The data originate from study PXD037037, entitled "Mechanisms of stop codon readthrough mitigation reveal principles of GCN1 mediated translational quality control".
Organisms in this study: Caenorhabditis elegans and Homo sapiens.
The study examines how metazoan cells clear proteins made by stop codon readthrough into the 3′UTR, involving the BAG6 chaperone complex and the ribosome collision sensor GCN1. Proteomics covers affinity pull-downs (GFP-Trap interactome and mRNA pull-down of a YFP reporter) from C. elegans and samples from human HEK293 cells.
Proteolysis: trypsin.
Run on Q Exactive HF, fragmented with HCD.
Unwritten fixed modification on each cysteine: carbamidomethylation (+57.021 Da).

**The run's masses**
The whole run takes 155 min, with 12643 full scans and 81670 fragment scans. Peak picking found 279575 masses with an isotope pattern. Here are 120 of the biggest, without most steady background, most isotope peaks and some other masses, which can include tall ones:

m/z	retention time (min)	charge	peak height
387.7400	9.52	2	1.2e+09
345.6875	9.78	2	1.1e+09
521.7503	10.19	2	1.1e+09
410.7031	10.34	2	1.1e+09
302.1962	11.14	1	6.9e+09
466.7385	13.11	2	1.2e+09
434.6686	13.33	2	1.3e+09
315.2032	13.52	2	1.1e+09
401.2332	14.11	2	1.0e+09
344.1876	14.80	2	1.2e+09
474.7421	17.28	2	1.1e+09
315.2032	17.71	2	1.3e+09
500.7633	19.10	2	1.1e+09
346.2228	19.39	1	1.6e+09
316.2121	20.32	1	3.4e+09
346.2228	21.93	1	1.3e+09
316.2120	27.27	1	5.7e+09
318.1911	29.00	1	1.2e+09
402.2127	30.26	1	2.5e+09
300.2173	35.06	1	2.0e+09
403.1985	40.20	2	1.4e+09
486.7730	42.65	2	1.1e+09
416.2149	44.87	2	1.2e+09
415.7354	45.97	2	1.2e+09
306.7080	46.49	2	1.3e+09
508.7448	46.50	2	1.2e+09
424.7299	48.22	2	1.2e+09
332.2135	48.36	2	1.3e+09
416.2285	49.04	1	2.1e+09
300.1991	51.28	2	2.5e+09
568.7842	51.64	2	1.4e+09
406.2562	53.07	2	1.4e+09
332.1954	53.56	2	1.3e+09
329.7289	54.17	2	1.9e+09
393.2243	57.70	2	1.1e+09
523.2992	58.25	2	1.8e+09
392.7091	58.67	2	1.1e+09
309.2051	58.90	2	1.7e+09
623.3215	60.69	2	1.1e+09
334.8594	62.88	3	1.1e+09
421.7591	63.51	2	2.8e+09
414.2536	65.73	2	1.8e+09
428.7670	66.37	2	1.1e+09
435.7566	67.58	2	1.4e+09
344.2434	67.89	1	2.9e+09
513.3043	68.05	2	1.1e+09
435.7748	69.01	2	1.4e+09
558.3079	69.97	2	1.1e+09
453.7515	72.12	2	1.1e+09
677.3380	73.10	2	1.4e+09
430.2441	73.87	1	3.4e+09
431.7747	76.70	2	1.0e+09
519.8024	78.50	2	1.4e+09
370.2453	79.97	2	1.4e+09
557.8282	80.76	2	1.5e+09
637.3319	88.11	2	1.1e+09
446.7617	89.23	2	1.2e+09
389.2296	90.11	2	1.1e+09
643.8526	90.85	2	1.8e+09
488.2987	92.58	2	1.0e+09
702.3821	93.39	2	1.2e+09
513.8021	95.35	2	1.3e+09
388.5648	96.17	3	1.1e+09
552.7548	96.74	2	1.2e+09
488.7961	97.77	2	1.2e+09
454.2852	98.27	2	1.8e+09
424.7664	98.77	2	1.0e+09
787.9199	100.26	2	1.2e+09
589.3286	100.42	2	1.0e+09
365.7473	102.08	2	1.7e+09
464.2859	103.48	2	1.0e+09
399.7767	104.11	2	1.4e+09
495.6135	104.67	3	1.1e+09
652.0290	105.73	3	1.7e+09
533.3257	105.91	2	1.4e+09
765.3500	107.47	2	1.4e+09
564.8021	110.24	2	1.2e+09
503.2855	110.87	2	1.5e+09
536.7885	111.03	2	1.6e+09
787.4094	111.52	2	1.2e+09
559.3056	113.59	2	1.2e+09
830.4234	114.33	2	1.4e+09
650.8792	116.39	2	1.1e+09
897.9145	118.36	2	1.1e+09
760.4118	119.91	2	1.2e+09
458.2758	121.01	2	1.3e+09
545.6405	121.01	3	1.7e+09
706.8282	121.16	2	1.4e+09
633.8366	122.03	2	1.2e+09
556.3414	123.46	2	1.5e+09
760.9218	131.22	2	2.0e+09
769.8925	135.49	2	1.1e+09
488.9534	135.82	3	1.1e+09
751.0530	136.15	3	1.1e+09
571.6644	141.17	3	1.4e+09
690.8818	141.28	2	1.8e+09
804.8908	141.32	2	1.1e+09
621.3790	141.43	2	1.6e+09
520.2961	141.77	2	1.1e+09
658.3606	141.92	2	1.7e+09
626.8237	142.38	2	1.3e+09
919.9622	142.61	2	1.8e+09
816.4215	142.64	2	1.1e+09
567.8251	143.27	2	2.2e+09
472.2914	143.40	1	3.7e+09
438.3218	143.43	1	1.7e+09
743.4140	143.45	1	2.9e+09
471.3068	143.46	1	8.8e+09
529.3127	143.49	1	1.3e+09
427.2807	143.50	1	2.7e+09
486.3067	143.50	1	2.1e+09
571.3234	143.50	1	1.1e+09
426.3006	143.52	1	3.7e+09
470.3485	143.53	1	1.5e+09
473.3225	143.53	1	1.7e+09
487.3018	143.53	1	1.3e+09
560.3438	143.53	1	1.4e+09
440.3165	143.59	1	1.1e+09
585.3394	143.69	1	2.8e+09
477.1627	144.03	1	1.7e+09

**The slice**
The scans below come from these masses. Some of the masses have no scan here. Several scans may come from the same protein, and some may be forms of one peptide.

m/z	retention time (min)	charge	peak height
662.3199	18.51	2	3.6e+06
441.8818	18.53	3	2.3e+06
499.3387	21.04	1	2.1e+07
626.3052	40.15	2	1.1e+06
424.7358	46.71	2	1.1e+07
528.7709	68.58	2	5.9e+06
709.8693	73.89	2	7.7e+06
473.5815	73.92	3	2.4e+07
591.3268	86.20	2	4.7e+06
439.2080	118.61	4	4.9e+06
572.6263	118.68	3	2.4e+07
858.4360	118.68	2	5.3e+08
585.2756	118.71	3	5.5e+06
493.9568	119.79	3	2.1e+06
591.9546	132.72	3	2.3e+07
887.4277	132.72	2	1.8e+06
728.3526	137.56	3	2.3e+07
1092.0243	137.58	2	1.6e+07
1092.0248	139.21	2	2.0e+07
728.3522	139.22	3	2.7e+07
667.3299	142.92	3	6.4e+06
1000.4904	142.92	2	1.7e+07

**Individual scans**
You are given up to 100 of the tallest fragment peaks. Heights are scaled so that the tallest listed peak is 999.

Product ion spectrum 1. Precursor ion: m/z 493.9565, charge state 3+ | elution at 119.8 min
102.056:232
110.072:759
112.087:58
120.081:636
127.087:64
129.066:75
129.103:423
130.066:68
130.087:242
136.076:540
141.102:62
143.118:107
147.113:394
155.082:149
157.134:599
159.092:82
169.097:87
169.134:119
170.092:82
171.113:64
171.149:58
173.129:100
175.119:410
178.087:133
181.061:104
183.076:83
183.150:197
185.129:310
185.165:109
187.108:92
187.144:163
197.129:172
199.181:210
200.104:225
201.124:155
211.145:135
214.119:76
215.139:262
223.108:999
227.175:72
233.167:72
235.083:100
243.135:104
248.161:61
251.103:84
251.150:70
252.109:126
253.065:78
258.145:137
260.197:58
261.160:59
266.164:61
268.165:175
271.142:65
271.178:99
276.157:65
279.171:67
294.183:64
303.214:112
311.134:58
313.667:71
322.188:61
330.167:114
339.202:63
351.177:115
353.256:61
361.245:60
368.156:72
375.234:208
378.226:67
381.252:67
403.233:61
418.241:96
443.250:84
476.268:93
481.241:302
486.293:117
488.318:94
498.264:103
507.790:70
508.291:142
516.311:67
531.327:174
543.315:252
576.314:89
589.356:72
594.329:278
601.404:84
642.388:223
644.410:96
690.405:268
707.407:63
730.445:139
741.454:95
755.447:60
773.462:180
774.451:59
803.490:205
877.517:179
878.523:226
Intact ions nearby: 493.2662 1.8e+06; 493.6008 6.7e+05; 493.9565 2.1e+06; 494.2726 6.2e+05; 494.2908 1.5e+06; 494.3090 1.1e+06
Putative IDs:
* HTELLIELIDRK 99%
Protein: Armadillo repeat-containing protein 4 (CELE_Y57A10A.27, Q9U210)
Annotated peaks:
102.056  immonium E
110.072  immonium H
112.087  immonium R-NH3
129.103  y1-H2O
130.087  y1-NH3
147.113  y1
266.164  y4^2
303.214  y2
368.156  b3
378.226  y6-H2O^2
418.241  y3
481.241  b4
531.327  y4
576.314  b5-H2O
594.329  b5
644.410  y5
707.407  b6
755.447  y6-H2O
773.462  y6
Likely interfering peptide: SYVNHFELISLR, charge 3, m/z 493.27; its peaks: y1 175.119, b2 251.103, y3 375.234, y4 488.318, y5 601.404, y6 730.445, y7 877.517

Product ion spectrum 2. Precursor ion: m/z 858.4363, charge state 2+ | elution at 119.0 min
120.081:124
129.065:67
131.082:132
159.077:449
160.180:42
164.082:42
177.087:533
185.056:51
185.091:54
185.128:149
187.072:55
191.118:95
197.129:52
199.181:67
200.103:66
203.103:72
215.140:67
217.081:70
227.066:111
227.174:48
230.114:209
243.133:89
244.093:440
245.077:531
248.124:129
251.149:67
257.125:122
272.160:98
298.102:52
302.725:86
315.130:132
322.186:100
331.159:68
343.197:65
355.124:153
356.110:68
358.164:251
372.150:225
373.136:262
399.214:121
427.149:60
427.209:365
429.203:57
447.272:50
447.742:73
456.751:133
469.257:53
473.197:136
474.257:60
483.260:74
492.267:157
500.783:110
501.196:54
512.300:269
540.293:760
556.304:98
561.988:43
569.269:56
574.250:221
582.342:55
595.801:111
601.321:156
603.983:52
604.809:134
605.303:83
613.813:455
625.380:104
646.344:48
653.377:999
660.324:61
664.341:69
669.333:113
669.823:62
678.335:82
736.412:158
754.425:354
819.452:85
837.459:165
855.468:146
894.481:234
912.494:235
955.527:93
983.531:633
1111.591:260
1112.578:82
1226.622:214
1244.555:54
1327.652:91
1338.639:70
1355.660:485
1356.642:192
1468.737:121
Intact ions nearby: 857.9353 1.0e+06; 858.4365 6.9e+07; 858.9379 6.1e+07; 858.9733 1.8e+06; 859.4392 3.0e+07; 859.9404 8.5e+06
Putative IDs:
* AFAHLITTGAQDELASA 99%
Protein: Myosin regulatory light chain 2 (mlc-2, P19626) (or a close relative)
Annotated peaks:
120.081  immonium F
129.065  int(GA)
159.077  y2-H2O
177.087  y2
185.091  int(TT-H2O)
185.128  int(LA)
191.118  a2
197.129  int(IT-H2O)
199.181  int(LI-CO)
200.103  int(AQ)
203.103  int(TT)
215.140  int(IT)
217.081  int(DE-CO)
227.066  int(DE-H2O)
227.174  int(LI)
230.114  y3-H2O
243.133  int(EL)
244.093  int(QD)
245.077  int(DE)
248.124  y3
251.149  int(HL)
257.125  int(GAQ)
272.160  int(LAS)
315.130  int(AQD)
322.186  int(AHL)
331.159  int(TTGA)
343.197  y4-H2O
355.124  int(QDE-H2O)
372.150  int(GAQD)
373.136  int(QDE)
399.214  a4
427.209  b4
447.742  b9-H2O^2
456.751  b9^2
469.257  int(FAHL)
483.260  b10-H2O^2
492.267  b10^2
512.300  a5
540.293  b5
556.304  b11^2
604.809  b12-H2O^2
605.303  b12-NH3^2
613.813  b12^2
625.380  a6
653.377  b6
669.333  b13-H2O^2
669.823  b13-NH3^2
678.335  b13^2
736.412  b7-H2O
754.425  b7
837.459  b8-H2O
855.468  b8
894.481  b9-H2O
912.494  b9
983.531  b10
1111.591  b11
1226.622  b12
1338.639  b13-NH3
1355.660  b13
1468.737  b14

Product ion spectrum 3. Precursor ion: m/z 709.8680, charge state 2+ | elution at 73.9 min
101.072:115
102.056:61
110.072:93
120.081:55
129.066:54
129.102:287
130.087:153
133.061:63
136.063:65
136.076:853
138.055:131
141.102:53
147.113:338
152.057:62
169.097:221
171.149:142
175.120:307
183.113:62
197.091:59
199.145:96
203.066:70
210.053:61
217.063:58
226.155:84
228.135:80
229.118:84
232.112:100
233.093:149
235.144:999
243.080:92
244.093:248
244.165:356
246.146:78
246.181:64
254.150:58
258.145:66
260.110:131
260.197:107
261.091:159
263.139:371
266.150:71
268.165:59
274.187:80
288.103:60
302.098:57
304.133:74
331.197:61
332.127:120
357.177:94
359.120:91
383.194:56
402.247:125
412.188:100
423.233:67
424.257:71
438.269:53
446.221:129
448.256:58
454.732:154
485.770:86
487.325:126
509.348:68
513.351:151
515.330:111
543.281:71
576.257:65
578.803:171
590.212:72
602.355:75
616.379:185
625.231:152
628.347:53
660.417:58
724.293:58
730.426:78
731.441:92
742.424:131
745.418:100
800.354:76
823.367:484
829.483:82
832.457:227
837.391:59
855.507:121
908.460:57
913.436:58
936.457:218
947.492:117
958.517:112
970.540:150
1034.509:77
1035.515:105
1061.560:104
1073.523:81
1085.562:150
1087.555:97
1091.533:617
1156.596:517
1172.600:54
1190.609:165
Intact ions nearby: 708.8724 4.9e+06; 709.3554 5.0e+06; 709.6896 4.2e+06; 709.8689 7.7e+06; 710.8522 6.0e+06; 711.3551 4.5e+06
Putative IDs:
* YVADDLNDRLPK 99%
Protein: UDP-glucuronosyltransferase (ugt-62, Q21603)
Annotated peaks:
129.102  y1-H2O
130.087  y1-NH3
136.076  immonium Y
147.113  y1
226.155  y2-H2O
235.144  a2
244.165  y2
263.139  b2
302.098  int(ADD)
485.770  y8^2
513.351  y4
543.281  y9^2
578.803  y10^2
742.424  y6
855.507  y7
970.540  y8
1085.562  y9
1156.596  y10

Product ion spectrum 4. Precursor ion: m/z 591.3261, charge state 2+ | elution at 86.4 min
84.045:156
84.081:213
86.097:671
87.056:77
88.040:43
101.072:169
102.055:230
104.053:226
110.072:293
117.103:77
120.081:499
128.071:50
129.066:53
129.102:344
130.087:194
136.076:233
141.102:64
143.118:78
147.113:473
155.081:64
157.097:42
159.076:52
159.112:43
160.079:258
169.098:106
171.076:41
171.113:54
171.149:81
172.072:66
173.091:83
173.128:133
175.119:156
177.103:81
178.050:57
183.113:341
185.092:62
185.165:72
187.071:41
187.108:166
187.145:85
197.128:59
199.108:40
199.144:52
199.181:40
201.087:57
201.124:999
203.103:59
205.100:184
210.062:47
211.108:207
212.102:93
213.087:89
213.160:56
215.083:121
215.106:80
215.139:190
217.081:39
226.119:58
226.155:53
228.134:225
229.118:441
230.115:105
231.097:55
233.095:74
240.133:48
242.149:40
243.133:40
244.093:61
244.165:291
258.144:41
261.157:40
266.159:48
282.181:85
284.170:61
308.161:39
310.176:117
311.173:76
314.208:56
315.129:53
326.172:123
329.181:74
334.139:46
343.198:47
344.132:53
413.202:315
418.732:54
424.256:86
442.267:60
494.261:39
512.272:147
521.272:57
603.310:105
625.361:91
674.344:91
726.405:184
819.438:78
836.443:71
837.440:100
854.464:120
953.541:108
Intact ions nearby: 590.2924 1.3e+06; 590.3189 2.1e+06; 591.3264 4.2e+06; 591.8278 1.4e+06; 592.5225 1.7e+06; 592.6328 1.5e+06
Putative IDs: unidentified

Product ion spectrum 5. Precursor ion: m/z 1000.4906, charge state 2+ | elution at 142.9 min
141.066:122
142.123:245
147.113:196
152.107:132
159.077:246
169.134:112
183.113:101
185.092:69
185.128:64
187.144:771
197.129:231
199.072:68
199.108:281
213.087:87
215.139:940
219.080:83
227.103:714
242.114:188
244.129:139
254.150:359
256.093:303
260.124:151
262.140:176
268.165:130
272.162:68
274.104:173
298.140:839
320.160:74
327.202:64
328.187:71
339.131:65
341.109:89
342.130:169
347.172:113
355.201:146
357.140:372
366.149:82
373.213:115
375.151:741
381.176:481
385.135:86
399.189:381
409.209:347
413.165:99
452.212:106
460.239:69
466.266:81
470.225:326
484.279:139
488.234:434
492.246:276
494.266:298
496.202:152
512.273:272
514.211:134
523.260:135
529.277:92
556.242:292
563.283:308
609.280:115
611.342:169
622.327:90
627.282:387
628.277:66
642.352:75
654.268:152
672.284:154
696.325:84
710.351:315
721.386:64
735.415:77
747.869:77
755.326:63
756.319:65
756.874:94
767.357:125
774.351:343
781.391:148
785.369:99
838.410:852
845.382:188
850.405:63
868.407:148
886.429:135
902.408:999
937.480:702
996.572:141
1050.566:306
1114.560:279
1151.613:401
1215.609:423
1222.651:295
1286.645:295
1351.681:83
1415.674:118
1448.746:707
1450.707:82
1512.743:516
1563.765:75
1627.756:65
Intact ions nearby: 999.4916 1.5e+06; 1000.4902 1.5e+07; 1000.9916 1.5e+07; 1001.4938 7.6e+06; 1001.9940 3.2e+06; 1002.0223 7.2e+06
Putative IDs:
* LTGTDPEATIVGAFAM[Oxidation]FDK 99%
Protein: Myosin regulatory light chain 2 (mlc-2, P19626)
Annotated peaks:
141.066  int(TG-H2O)
147.113  y1
159.077  int(TG)
185.092  int(DP-CO)
187.144  a2
197.129  b2-H2O
199.108  int(PE-CO)
213.087  int(DP)
215.139  b2
219.080  int(AM[Oxidation])
227.103  int(PE)
242.114  int(TGT-H2O)
244.129  y2-H2O
254.150  b3-H2O
256.093  int(GTD-H2O)
260.124  int(TGT)
262.140  y2
272.162  b3
274.104  int(GTD)
298.140  int(PEA)
342.130  int(DPE)
347.172  int(GAFA)
355.201  b4-H2O
366.149  int(FAM[Oxidation])
373.213  b4
375.151  int(TGTD)
399.189  int(PEAT)
409.209  y3
413.165  int(DPEA)
460.239  a5
470.225  b5-H2O
488.234  b5
492.246  y4-CH4SO
512.273  int(PEATI)
556.242  y4
563.283  y5-CH4SO
611.342  int(PEATIV)
627.282  y5
696.325  b7-H2O
710.351  y6-CH4SO
747.869  y14-H2O^2
756.874  y14^2
767.357  b8-H2O
774.351  y6
781.391  y7-CH4SO
785.369  b8
838.410  y8-CH4SO
845.382  y7
868.407  b9-H2O
902.408  y8
937.480  y9-CH4SO
1050.566  y10-CH4SO
1114.560  y10
1151.613  y11-CH4SO
1215.609  y11
1222.651  y12-CH4SO
1286.645  y12
1448.746  y14-CH4SO
1512.743  y14
1563.765  y15-CH4SO
1627.756  y15

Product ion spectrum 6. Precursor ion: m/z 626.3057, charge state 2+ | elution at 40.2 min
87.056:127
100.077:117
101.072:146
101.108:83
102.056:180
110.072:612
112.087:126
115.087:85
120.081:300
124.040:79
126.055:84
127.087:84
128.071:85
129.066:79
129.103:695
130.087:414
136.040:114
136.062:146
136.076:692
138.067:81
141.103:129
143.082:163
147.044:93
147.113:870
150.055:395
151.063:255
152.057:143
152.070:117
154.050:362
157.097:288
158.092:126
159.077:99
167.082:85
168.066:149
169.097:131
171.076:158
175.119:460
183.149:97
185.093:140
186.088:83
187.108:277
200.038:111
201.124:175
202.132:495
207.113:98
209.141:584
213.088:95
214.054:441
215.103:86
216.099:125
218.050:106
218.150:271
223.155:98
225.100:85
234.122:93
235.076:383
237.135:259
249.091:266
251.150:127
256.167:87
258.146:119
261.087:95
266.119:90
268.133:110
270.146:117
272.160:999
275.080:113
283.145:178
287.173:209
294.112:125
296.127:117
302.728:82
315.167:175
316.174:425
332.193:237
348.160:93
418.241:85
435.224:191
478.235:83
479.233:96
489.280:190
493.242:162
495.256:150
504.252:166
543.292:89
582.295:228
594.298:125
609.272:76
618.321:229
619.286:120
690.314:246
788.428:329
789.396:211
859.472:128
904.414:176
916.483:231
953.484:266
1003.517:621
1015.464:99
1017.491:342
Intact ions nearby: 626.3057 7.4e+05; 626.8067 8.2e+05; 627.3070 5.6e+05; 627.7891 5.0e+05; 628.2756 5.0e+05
Putative IDs:
* TM[Oxidation]SGAGIEAGVSR 90%
Protein: Transmembrane protein (C09B9.2, Q17852)
Annotated peaks:
102.056  immonium E
112.087  immonium R-NH3
158.092  y1-NH3
175.119  y1
185.093  b2-CH4SO
249.091  b2
418.241  y4
489.280  y5
618.321  y6
788.428  y8
859.472  y9
916.483  y10
1003.517  y11

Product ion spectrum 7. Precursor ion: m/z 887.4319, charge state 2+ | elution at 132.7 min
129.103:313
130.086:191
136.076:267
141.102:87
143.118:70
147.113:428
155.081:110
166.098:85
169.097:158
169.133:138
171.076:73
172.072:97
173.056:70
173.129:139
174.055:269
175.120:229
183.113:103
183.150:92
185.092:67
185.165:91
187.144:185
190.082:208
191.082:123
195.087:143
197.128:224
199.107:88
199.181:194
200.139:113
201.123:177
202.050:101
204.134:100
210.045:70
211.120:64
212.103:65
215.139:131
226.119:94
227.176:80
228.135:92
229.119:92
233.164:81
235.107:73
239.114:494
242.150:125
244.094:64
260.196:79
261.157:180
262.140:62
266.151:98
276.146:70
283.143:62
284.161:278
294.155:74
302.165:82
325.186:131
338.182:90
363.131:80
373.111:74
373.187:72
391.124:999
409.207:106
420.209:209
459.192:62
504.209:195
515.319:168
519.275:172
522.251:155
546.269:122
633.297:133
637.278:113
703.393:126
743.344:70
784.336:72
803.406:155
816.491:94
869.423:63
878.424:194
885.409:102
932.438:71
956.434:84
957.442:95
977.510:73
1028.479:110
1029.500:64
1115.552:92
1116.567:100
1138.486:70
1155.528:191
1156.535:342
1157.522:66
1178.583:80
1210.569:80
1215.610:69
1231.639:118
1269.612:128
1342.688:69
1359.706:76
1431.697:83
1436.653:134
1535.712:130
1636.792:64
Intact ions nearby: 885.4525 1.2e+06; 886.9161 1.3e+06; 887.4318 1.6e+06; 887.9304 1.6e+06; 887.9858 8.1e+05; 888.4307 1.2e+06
Putative IDs:
* HTVEEFVEGLSHFDK 99%
Protein: Myosin-2 essential light chain (mlc-5, Q9XVI9)
Annotated peaks:
129.103  y1-H2O
130.086  y1-NH3
147.113  y1
211.120  a2
239.114  b2
262.140  y2
338.182  b3
409.207  y3
546.269  y4
633.297  y5
743.344  b6
803.406  y7
878.424  parent-H2O^2
932.438  y8
1028.479  b9
1178.583  y10
1210.569  b11-H2O
1436.653  y12
1636.792  y14

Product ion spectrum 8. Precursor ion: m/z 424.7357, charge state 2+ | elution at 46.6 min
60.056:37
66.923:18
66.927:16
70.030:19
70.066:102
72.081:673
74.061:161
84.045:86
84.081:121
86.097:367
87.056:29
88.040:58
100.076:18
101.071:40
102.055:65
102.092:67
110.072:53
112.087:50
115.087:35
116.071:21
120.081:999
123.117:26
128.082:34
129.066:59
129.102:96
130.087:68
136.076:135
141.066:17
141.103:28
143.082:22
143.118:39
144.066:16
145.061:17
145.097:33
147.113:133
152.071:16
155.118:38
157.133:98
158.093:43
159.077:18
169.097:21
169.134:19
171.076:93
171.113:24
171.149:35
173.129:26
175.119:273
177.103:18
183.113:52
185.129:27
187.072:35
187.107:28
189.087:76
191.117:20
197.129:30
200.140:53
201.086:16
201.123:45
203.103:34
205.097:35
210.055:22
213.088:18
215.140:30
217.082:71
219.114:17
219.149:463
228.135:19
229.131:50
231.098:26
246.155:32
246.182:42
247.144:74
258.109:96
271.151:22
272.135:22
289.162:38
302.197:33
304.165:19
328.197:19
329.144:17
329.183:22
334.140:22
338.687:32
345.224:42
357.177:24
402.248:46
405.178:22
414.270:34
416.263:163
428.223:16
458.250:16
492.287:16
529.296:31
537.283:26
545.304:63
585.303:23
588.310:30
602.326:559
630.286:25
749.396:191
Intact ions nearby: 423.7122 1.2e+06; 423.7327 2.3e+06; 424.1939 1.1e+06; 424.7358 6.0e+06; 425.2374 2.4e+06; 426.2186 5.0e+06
Putative IDs:
* VFGEAVAR 99%
Protein: Endoplasmic reticulum resident protein 44.2 (erp-44.2, Q17688)
Annotated peaks:
72.081  immonium V
84.045  immonium E-H2O
102.055  immonium E
112.087  immonium R-NH3
120.081  immonium F
143.118  int(AV-CO)
158.093  y1-NH3
159.077  int(GE-CO)
171.113  int(AV)
175.119  y1
177.103  int(FG-CO)
187.072  int(GE)
201.086  int(EA)
205.097  int(FG)
219.149  a2
229.131  b2-H2O
246.155  y2
247.144  b2
258.109  int(GEA)
304.165  b3
328.197  y3-NH3
334.140  int(FGE)
345.224  y3
357.177  int(GEAV)
405.178  int(FGEA)
416.263  y4
545.304  y5
585.303  b6-H2O
602.326  y6
749.396  y7

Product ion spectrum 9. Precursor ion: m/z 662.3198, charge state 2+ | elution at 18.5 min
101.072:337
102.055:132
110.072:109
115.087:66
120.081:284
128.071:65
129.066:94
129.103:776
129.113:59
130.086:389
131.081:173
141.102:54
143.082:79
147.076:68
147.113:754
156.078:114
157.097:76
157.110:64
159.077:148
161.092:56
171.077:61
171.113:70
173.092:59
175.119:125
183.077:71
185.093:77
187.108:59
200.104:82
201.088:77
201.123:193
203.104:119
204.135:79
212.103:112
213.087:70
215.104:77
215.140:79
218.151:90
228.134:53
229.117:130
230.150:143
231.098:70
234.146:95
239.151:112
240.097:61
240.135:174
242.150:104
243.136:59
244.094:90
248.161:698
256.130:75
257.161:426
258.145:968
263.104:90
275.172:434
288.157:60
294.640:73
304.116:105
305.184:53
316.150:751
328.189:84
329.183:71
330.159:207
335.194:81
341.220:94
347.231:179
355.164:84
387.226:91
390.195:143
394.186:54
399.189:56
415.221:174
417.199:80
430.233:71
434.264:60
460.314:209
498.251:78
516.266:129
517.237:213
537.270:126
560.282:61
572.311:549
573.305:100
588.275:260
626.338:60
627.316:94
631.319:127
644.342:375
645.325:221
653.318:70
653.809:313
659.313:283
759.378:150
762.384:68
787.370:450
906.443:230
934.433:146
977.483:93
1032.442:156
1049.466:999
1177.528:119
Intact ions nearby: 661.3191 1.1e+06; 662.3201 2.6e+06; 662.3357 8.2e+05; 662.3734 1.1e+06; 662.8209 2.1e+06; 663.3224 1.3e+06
Putative IDs:
* RSGSEAAQFDQK 99%
Protein: Myosin regulatory light chain 2 (mlc-2, P19626) (or a close relative)
Annotated peaks:
101.072  immonium Q
102.055  immonium E
120.081  immonium F
129.103  y1-H2O
129.113  a1
130.086  y1-NH3
147.113  y1
257.161  y2-H2O
258.145  y2-NH3
275.172  y2
294.640  b6^2
330.159  b7^2
390.195  y3
394.186  b8^2
517.237  b5
537.270  y4
560.282  a6
588.275  b6
631.319  a7
653.318  parent-H2O^2
653.809  parent-NH3^2
659.313  b7
759.378  a8
787.370  b8
906.443  a9
934.433  b9
1032.442  b10-NH3
1049.466  b10
1177.528  b11

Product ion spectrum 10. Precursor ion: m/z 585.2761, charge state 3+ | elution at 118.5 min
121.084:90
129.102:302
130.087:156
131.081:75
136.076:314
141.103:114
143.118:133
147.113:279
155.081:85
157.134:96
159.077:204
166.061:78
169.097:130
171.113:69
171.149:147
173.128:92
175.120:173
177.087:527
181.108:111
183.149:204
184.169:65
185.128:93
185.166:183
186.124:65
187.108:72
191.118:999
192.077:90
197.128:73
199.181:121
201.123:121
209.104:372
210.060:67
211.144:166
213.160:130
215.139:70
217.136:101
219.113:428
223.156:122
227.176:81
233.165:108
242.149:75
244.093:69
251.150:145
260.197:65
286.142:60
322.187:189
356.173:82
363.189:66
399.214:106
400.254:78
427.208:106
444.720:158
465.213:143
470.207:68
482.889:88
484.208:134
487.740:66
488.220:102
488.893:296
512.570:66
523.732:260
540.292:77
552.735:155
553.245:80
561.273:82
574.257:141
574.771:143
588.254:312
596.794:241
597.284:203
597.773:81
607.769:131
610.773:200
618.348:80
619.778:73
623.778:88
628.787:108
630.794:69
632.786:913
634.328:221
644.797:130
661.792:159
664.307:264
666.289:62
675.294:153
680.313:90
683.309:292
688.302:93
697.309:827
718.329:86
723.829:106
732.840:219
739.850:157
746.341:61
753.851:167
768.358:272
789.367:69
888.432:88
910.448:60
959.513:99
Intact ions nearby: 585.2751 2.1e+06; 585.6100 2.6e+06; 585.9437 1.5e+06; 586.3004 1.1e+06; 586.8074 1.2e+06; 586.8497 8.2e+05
Putative IDs:
* AFAHLITTGAQDELASA with a calcium ion in place of two protons (+37.947 Da); the site is not settled 40%
Protein: Myosin regulatory light chain 2 (mlc-2, P19626) (or a close relative), if the peptide is right
Annotated peaks:
159.077  y2-H2O
177.087  y2
191.118  a2
219.113  b2
322.187  int(AHL)
356.173  int(FAH)
399.214  a4
427.208  b4
488.893  y14^3
512.570  y15^3
540.292  b5
688.302  b13-H2O^2
697.309  b13^2
723.829  y14-H2O^2
732.840  y14^2
753.851  b14^2
768.358  y15^2
789.367  b15^2

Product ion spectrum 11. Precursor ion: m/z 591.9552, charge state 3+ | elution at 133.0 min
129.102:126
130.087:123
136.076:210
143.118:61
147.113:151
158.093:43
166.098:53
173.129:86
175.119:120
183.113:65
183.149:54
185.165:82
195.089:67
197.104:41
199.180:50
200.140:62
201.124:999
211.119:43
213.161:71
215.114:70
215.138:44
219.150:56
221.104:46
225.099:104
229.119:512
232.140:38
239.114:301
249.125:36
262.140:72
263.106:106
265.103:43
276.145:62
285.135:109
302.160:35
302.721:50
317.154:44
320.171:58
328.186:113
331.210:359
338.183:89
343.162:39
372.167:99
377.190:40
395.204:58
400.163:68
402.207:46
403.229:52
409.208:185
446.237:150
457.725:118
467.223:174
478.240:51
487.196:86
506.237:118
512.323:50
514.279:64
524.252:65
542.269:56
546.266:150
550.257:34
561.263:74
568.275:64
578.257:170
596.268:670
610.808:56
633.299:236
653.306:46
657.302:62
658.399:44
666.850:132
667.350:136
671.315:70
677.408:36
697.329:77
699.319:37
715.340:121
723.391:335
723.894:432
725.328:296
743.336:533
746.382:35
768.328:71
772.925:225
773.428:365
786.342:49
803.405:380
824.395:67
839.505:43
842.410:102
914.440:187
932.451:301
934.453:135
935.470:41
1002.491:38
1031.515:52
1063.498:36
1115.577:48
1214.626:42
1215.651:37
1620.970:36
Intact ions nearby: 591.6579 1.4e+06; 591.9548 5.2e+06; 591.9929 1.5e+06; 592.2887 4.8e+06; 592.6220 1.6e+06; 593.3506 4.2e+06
The same neutral mass as scan 7, at another charge and at about the same time. Recurring here: that scan's b6, y1, y2, y3, y4, y5, y7 and y8.
Putative IDs:
* HTVEEFVEGLSHFDK 99%
Protein: Myosin-2 essential light chain (mlc-5, Q9XVI9)
Annotated peaks:
129.102  y1-H2O
130.087  y1-NH3
147.113  y1
211.119  a2
221.104  b2-H2O
239.114  b2
262.140  y2
317.154  y5^2
320.171  b3-H2O
338.183  b3
372.167  int(SHF)
395.204  int(GLSH)
400.163  int(HFD)
402.207  y7^2
409.208  y3
457.725  y8-H2O^2
467.223  b4
487.196  int(SHFD)
546.266  y4
568.275  a5
578.257  b5-H2O
596.268  b5
633.299  y5
715.340  a6
725.328  b6-H2O
743.336  b6
746.382  y6
803.405  y7
824.395  b7-H2O
842.410  b7
914.440  y8-H2O
932.451  y8
1031.515  y9
Likely interfering peptide: DLVLIREPIYDDVGR, charge 3, m/z 591.66; its peaks: y1 175.119, b2 229.119, y2 232.140, b3 328.186, y3 331.210, y4 446.237, y5 561.263

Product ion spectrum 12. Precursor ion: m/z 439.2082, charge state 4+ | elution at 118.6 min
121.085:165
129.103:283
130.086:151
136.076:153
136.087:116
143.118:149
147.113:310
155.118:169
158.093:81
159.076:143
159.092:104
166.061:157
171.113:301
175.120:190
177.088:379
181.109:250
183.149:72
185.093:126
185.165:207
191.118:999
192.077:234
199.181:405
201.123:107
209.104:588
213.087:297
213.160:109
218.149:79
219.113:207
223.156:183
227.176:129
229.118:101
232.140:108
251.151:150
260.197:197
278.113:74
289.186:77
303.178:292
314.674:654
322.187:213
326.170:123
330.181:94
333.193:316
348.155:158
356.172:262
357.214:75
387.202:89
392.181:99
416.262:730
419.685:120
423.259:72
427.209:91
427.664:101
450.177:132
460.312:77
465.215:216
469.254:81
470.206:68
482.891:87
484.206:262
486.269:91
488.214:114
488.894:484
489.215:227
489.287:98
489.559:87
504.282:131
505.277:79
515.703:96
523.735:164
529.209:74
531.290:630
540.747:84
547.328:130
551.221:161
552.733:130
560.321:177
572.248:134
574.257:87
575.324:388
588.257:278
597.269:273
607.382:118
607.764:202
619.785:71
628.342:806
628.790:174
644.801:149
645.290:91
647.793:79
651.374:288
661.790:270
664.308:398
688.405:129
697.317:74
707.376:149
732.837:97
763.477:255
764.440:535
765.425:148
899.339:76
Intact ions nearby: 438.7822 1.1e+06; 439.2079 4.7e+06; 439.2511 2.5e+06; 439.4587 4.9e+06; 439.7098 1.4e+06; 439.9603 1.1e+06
Putative IDs:
* AFAHLITTGAQDELASA and a calcium ion in place of two protons (+37.947 Da), position not fixed by the fragments 40%
Protein: Myosin regulatory light chain 2 (mlc-2, P19626) (or a close relative), if the peptide is right
Annotated peaks:
159.076  y2-H2O
177.088  y2
191.118  a2
219.113  b2
427.209  b4
732.837  y14^2
899.339  y9

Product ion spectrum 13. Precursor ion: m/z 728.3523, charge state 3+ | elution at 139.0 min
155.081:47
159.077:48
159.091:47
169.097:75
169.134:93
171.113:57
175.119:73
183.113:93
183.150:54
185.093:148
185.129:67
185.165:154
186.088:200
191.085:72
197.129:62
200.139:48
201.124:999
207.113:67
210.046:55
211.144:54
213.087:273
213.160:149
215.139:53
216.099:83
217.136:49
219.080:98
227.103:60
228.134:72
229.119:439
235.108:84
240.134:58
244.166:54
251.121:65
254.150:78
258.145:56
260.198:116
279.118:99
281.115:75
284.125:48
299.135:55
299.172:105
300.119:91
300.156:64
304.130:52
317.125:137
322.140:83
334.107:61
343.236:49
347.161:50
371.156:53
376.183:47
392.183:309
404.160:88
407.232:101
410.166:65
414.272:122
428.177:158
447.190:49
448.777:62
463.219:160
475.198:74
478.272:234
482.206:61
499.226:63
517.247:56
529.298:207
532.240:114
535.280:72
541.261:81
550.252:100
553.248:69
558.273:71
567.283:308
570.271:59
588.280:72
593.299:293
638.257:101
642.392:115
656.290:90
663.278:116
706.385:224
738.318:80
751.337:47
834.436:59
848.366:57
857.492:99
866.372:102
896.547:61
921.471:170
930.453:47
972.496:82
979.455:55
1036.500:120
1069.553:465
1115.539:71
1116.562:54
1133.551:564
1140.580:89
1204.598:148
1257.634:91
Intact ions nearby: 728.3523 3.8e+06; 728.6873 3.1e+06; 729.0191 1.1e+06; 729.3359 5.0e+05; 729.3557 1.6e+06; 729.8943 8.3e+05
Putative IDs:
* DLYASMGQIAPDSQIDAM[Oxidation]IK 99%
Protein: Myosin regulatory light chain 2 (mlc-2, P19626) (or a close relative)
Annotated peaks:
159.077  int(AS)
169.097  int(AP)
185.093  int(PD-CO)
185.129  int(IA)
186.088  int(GQ)
191.085  int(SM-CO)
201.124  a2
207.113  int(YA-CO)
213.087  int(PD)
216.099  int(SQ)
219.080  int(SM)
229.119  b2
235.108  int(YA)
260.198  y2
284.125  int(APD)
299.172  int(GQI)
300.119  int(PDS)
300.156  int(IDA)
304.130  int(YAS-H2O)
322.140  int(YAS)
334.107  int(DAM[Oxidation])
343.236  y3-CH4SO
371.156  int(APDS)
392.183  b3
404.160  int(SMGQ)
407.232  y3
414.272  y4-CH4SO
428.177  int(PDSQ)
447.190  int(IDAM[Oxidation])
463.219  b4
478.272  y4
529.298  y5-CH4SO
532.240  b5-H2O
535.280  y10-CH4SO^2
541.261  int(PDSQI)
550.252  b5
558.273  y10-H2O^2
567.283  y10^2
593.299  y5
656.290  int(PDSQID)
663.278  b6-H2O
706.385  y6
738.318  b7
834.436  y7
848.366  b8-H2O
866.372  b8
921.471  y8
972.496  y9-CH4SO
979.455  b9
1036.500  y9
1069.553  y10-CH4SO
1115.539  y10-H2O
1133.551  y10
1204.598  y11

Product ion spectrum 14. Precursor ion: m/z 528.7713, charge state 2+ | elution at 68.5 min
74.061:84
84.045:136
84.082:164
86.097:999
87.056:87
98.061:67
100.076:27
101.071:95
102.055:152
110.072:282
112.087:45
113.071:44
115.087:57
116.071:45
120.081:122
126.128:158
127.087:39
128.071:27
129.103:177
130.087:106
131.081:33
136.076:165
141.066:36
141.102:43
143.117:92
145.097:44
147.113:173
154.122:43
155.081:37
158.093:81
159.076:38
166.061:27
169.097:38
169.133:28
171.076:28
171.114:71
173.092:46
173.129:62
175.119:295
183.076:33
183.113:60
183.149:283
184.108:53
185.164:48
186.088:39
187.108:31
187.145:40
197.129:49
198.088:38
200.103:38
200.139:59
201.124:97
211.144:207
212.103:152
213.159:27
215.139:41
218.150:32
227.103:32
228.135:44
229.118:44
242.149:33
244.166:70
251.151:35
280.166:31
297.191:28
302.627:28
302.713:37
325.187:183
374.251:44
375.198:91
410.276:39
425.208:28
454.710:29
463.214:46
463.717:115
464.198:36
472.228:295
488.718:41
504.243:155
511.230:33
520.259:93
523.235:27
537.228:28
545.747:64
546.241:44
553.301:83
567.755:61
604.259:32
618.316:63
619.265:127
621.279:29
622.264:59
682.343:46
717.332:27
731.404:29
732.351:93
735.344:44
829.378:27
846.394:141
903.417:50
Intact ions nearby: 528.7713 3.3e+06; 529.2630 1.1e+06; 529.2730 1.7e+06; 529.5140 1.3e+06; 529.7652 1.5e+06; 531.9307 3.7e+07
Putative IDs:
* LNLPDEEAR 85%
* LNPLDEEAR 10%
The order of two neighbouring residues is in doubt.
Protein: Spastin homolog (spas-1, Q8MNV0)
Annotated peaks under the best match:
84.045  immonium E-H2O
86.097  immonium L/I
87.056  immonium N
102.055  immonium E
112.087  immonium R-NH3
158.093  y1-NH3
175.119  y1
200.139  a2
228.135  b2
325.187  int(NLP)
375.198  y3
463.717  y8-NH3^2
472.228  y8^2
504.243  y4
520.259  parent-NH3^2
553.301  b5
619.265  y5
682.343  b6

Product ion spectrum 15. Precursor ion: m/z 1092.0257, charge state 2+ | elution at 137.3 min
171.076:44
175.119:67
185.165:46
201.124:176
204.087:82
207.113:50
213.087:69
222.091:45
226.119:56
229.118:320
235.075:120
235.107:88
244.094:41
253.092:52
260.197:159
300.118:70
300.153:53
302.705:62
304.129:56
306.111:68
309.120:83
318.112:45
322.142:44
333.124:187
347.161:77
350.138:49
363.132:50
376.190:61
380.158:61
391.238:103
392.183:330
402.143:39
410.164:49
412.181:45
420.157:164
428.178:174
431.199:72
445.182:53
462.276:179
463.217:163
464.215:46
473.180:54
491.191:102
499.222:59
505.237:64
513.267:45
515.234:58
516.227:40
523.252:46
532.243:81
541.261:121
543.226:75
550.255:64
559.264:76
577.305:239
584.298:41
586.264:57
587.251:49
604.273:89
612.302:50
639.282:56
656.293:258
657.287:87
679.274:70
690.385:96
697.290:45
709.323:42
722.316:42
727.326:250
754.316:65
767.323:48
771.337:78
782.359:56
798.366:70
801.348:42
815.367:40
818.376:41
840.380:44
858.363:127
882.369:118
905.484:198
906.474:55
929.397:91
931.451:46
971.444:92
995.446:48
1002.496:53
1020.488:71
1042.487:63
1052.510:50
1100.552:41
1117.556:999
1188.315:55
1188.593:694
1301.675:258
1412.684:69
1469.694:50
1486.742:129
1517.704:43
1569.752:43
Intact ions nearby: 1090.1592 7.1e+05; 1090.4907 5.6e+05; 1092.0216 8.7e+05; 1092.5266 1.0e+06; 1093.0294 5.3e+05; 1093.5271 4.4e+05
Same neutral mass as scan 13, in a different charge state, but 2 min earlier. A modification may sit on another residue here, which would move the fragments between the two sites. Shared peaks include that scan's b2, b3, b4, b5 and y2.
Putative IDs:
* DLYASM[Oxidation]GQIAPDSQIDAMIK 99%
Protein: Myosin regulatory light chain 2 (mlc-2, P19626) (or a close relative)
Annotated peaks:
201.124  a2
207.113  int(YA-CO)
213.087  int(PD)
229.118  b2
235.075  int(SM[Oxidation])
235.107  int(YA)
260.197  y2
300.118  int(PDS)
300.153  int(IDA)
304.129  int(YAS-H2O)
306.111  int(ASM[Oxidation])
318.112  int(DAM)
322.142  int(YAS)
333.124  int(M[Oxidation]GQ)
363.132  int(ASM[Oxidation]G)
391.238  y3
392.183  b3
420.157  int(SM[Oxidation]GQ)
428.178  int(PDSQ)
431.199  int(IDAM)
462.276  y4
463.217  b4
532.243  b5-H2O
541.261  int(PDSQI)
550.255  b5
577.305  y5
656.293  int(PDSQID)
679.274  b6-H2O
690.385  y6
697.290  b6
754.316  b7
882.369  b8
905.484  y8
931.451  b9-CH4SO
995.446  b9
1002.496  y9-H2O
1020.488  y9
1117.556  y10
1188.593  y11
1301.675  y12
1412.684  y13-NH3
1486.742  y14

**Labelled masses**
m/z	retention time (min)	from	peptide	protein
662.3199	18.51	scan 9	RSGSEAAQFDQK	mlc-2 (or a close relative)
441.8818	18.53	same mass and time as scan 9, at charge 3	RSGSEAAQFDQK	mlc-2 (or a close relative)
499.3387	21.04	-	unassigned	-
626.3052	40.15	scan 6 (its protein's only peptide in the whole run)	TM[Oxidation]SGAGIEAGVSR	C09B9.2 (rests on one peptide)
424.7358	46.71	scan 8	VFGEAVAR	erp-44.2
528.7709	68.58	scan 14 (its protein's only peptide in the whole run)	LNLPDEEAR	spas-1 (rests on one peptide)
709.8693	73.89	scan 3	YVADDLNDRLPK	ugt-62
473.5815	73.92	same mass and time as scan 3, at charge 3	YVADDLNDRLPK	ugt-62
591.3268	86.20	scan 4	unassigned	-
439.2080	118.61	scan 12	AFAHLITTGAQDELASA + a calcium ion in place of two protons (+37.947 Da) (site open) (only a guess)	mlc-2 (or a close relative), if the peptide is right
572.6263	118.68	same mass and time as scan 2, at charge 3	AFAHLITTGAQDELASA	mlc-2 (or a close relative)
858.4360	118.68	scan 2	AFAHLITTGAQDELASA	mlc-2 (or a close relative)
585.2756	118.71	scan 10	AFAHLITTGAQDELASA plus a calcium ion in place of two protons (+37.947 Da), site not determined (only a guess)	mlc-2 (or a close relative), if the peptide is right
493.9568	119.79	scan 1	HTELLIELIDRK	Armadillo repeat-containing protein 4 (Q9U210)
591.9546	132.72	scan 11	HTVEEFVEGLSHFDK	mlc-5
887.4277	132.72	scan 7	HTVEEFVEGLSHFDK	mlc-5
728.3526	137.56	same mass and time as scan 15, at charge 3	DLYASM[Oxidation]GQIAPDSQIDAMIK	mlc-2 (or a close relative)
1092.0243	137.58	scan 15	DLYASM[Oxidation]GQIAPDSQIDAMIK	mlc-2 (or a close relative)
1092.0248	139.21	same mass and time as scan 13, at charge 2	DLYASMGQIAPDSQIDAM[Oxidation]IK	mlc-2 (or a close relative)
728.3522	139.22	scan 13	DLYASMGQIAPDSQIDAM[Oxidation]IK	mlc-2 (or a close relative)
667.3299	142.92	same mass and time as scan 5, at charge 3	LTGTDPEATIVGAFAM[Oxidation]FDK	mlc-2
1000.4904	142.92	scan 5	LTGTDPEATIVGAFAM[Oxidation]FDK	mlc-2

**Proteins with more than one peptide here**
- Scans 2, 5, 9, 13 and 15: 4 peptides of Myosin regulatory light chain 2 (mlc-2, P19626). These scans cover residues 13-24, 51-70, 89-107 and 154-170 of its 170 residues. 3 of the peptides could also come from a close relative. Scans 10 and 12 may belong here too.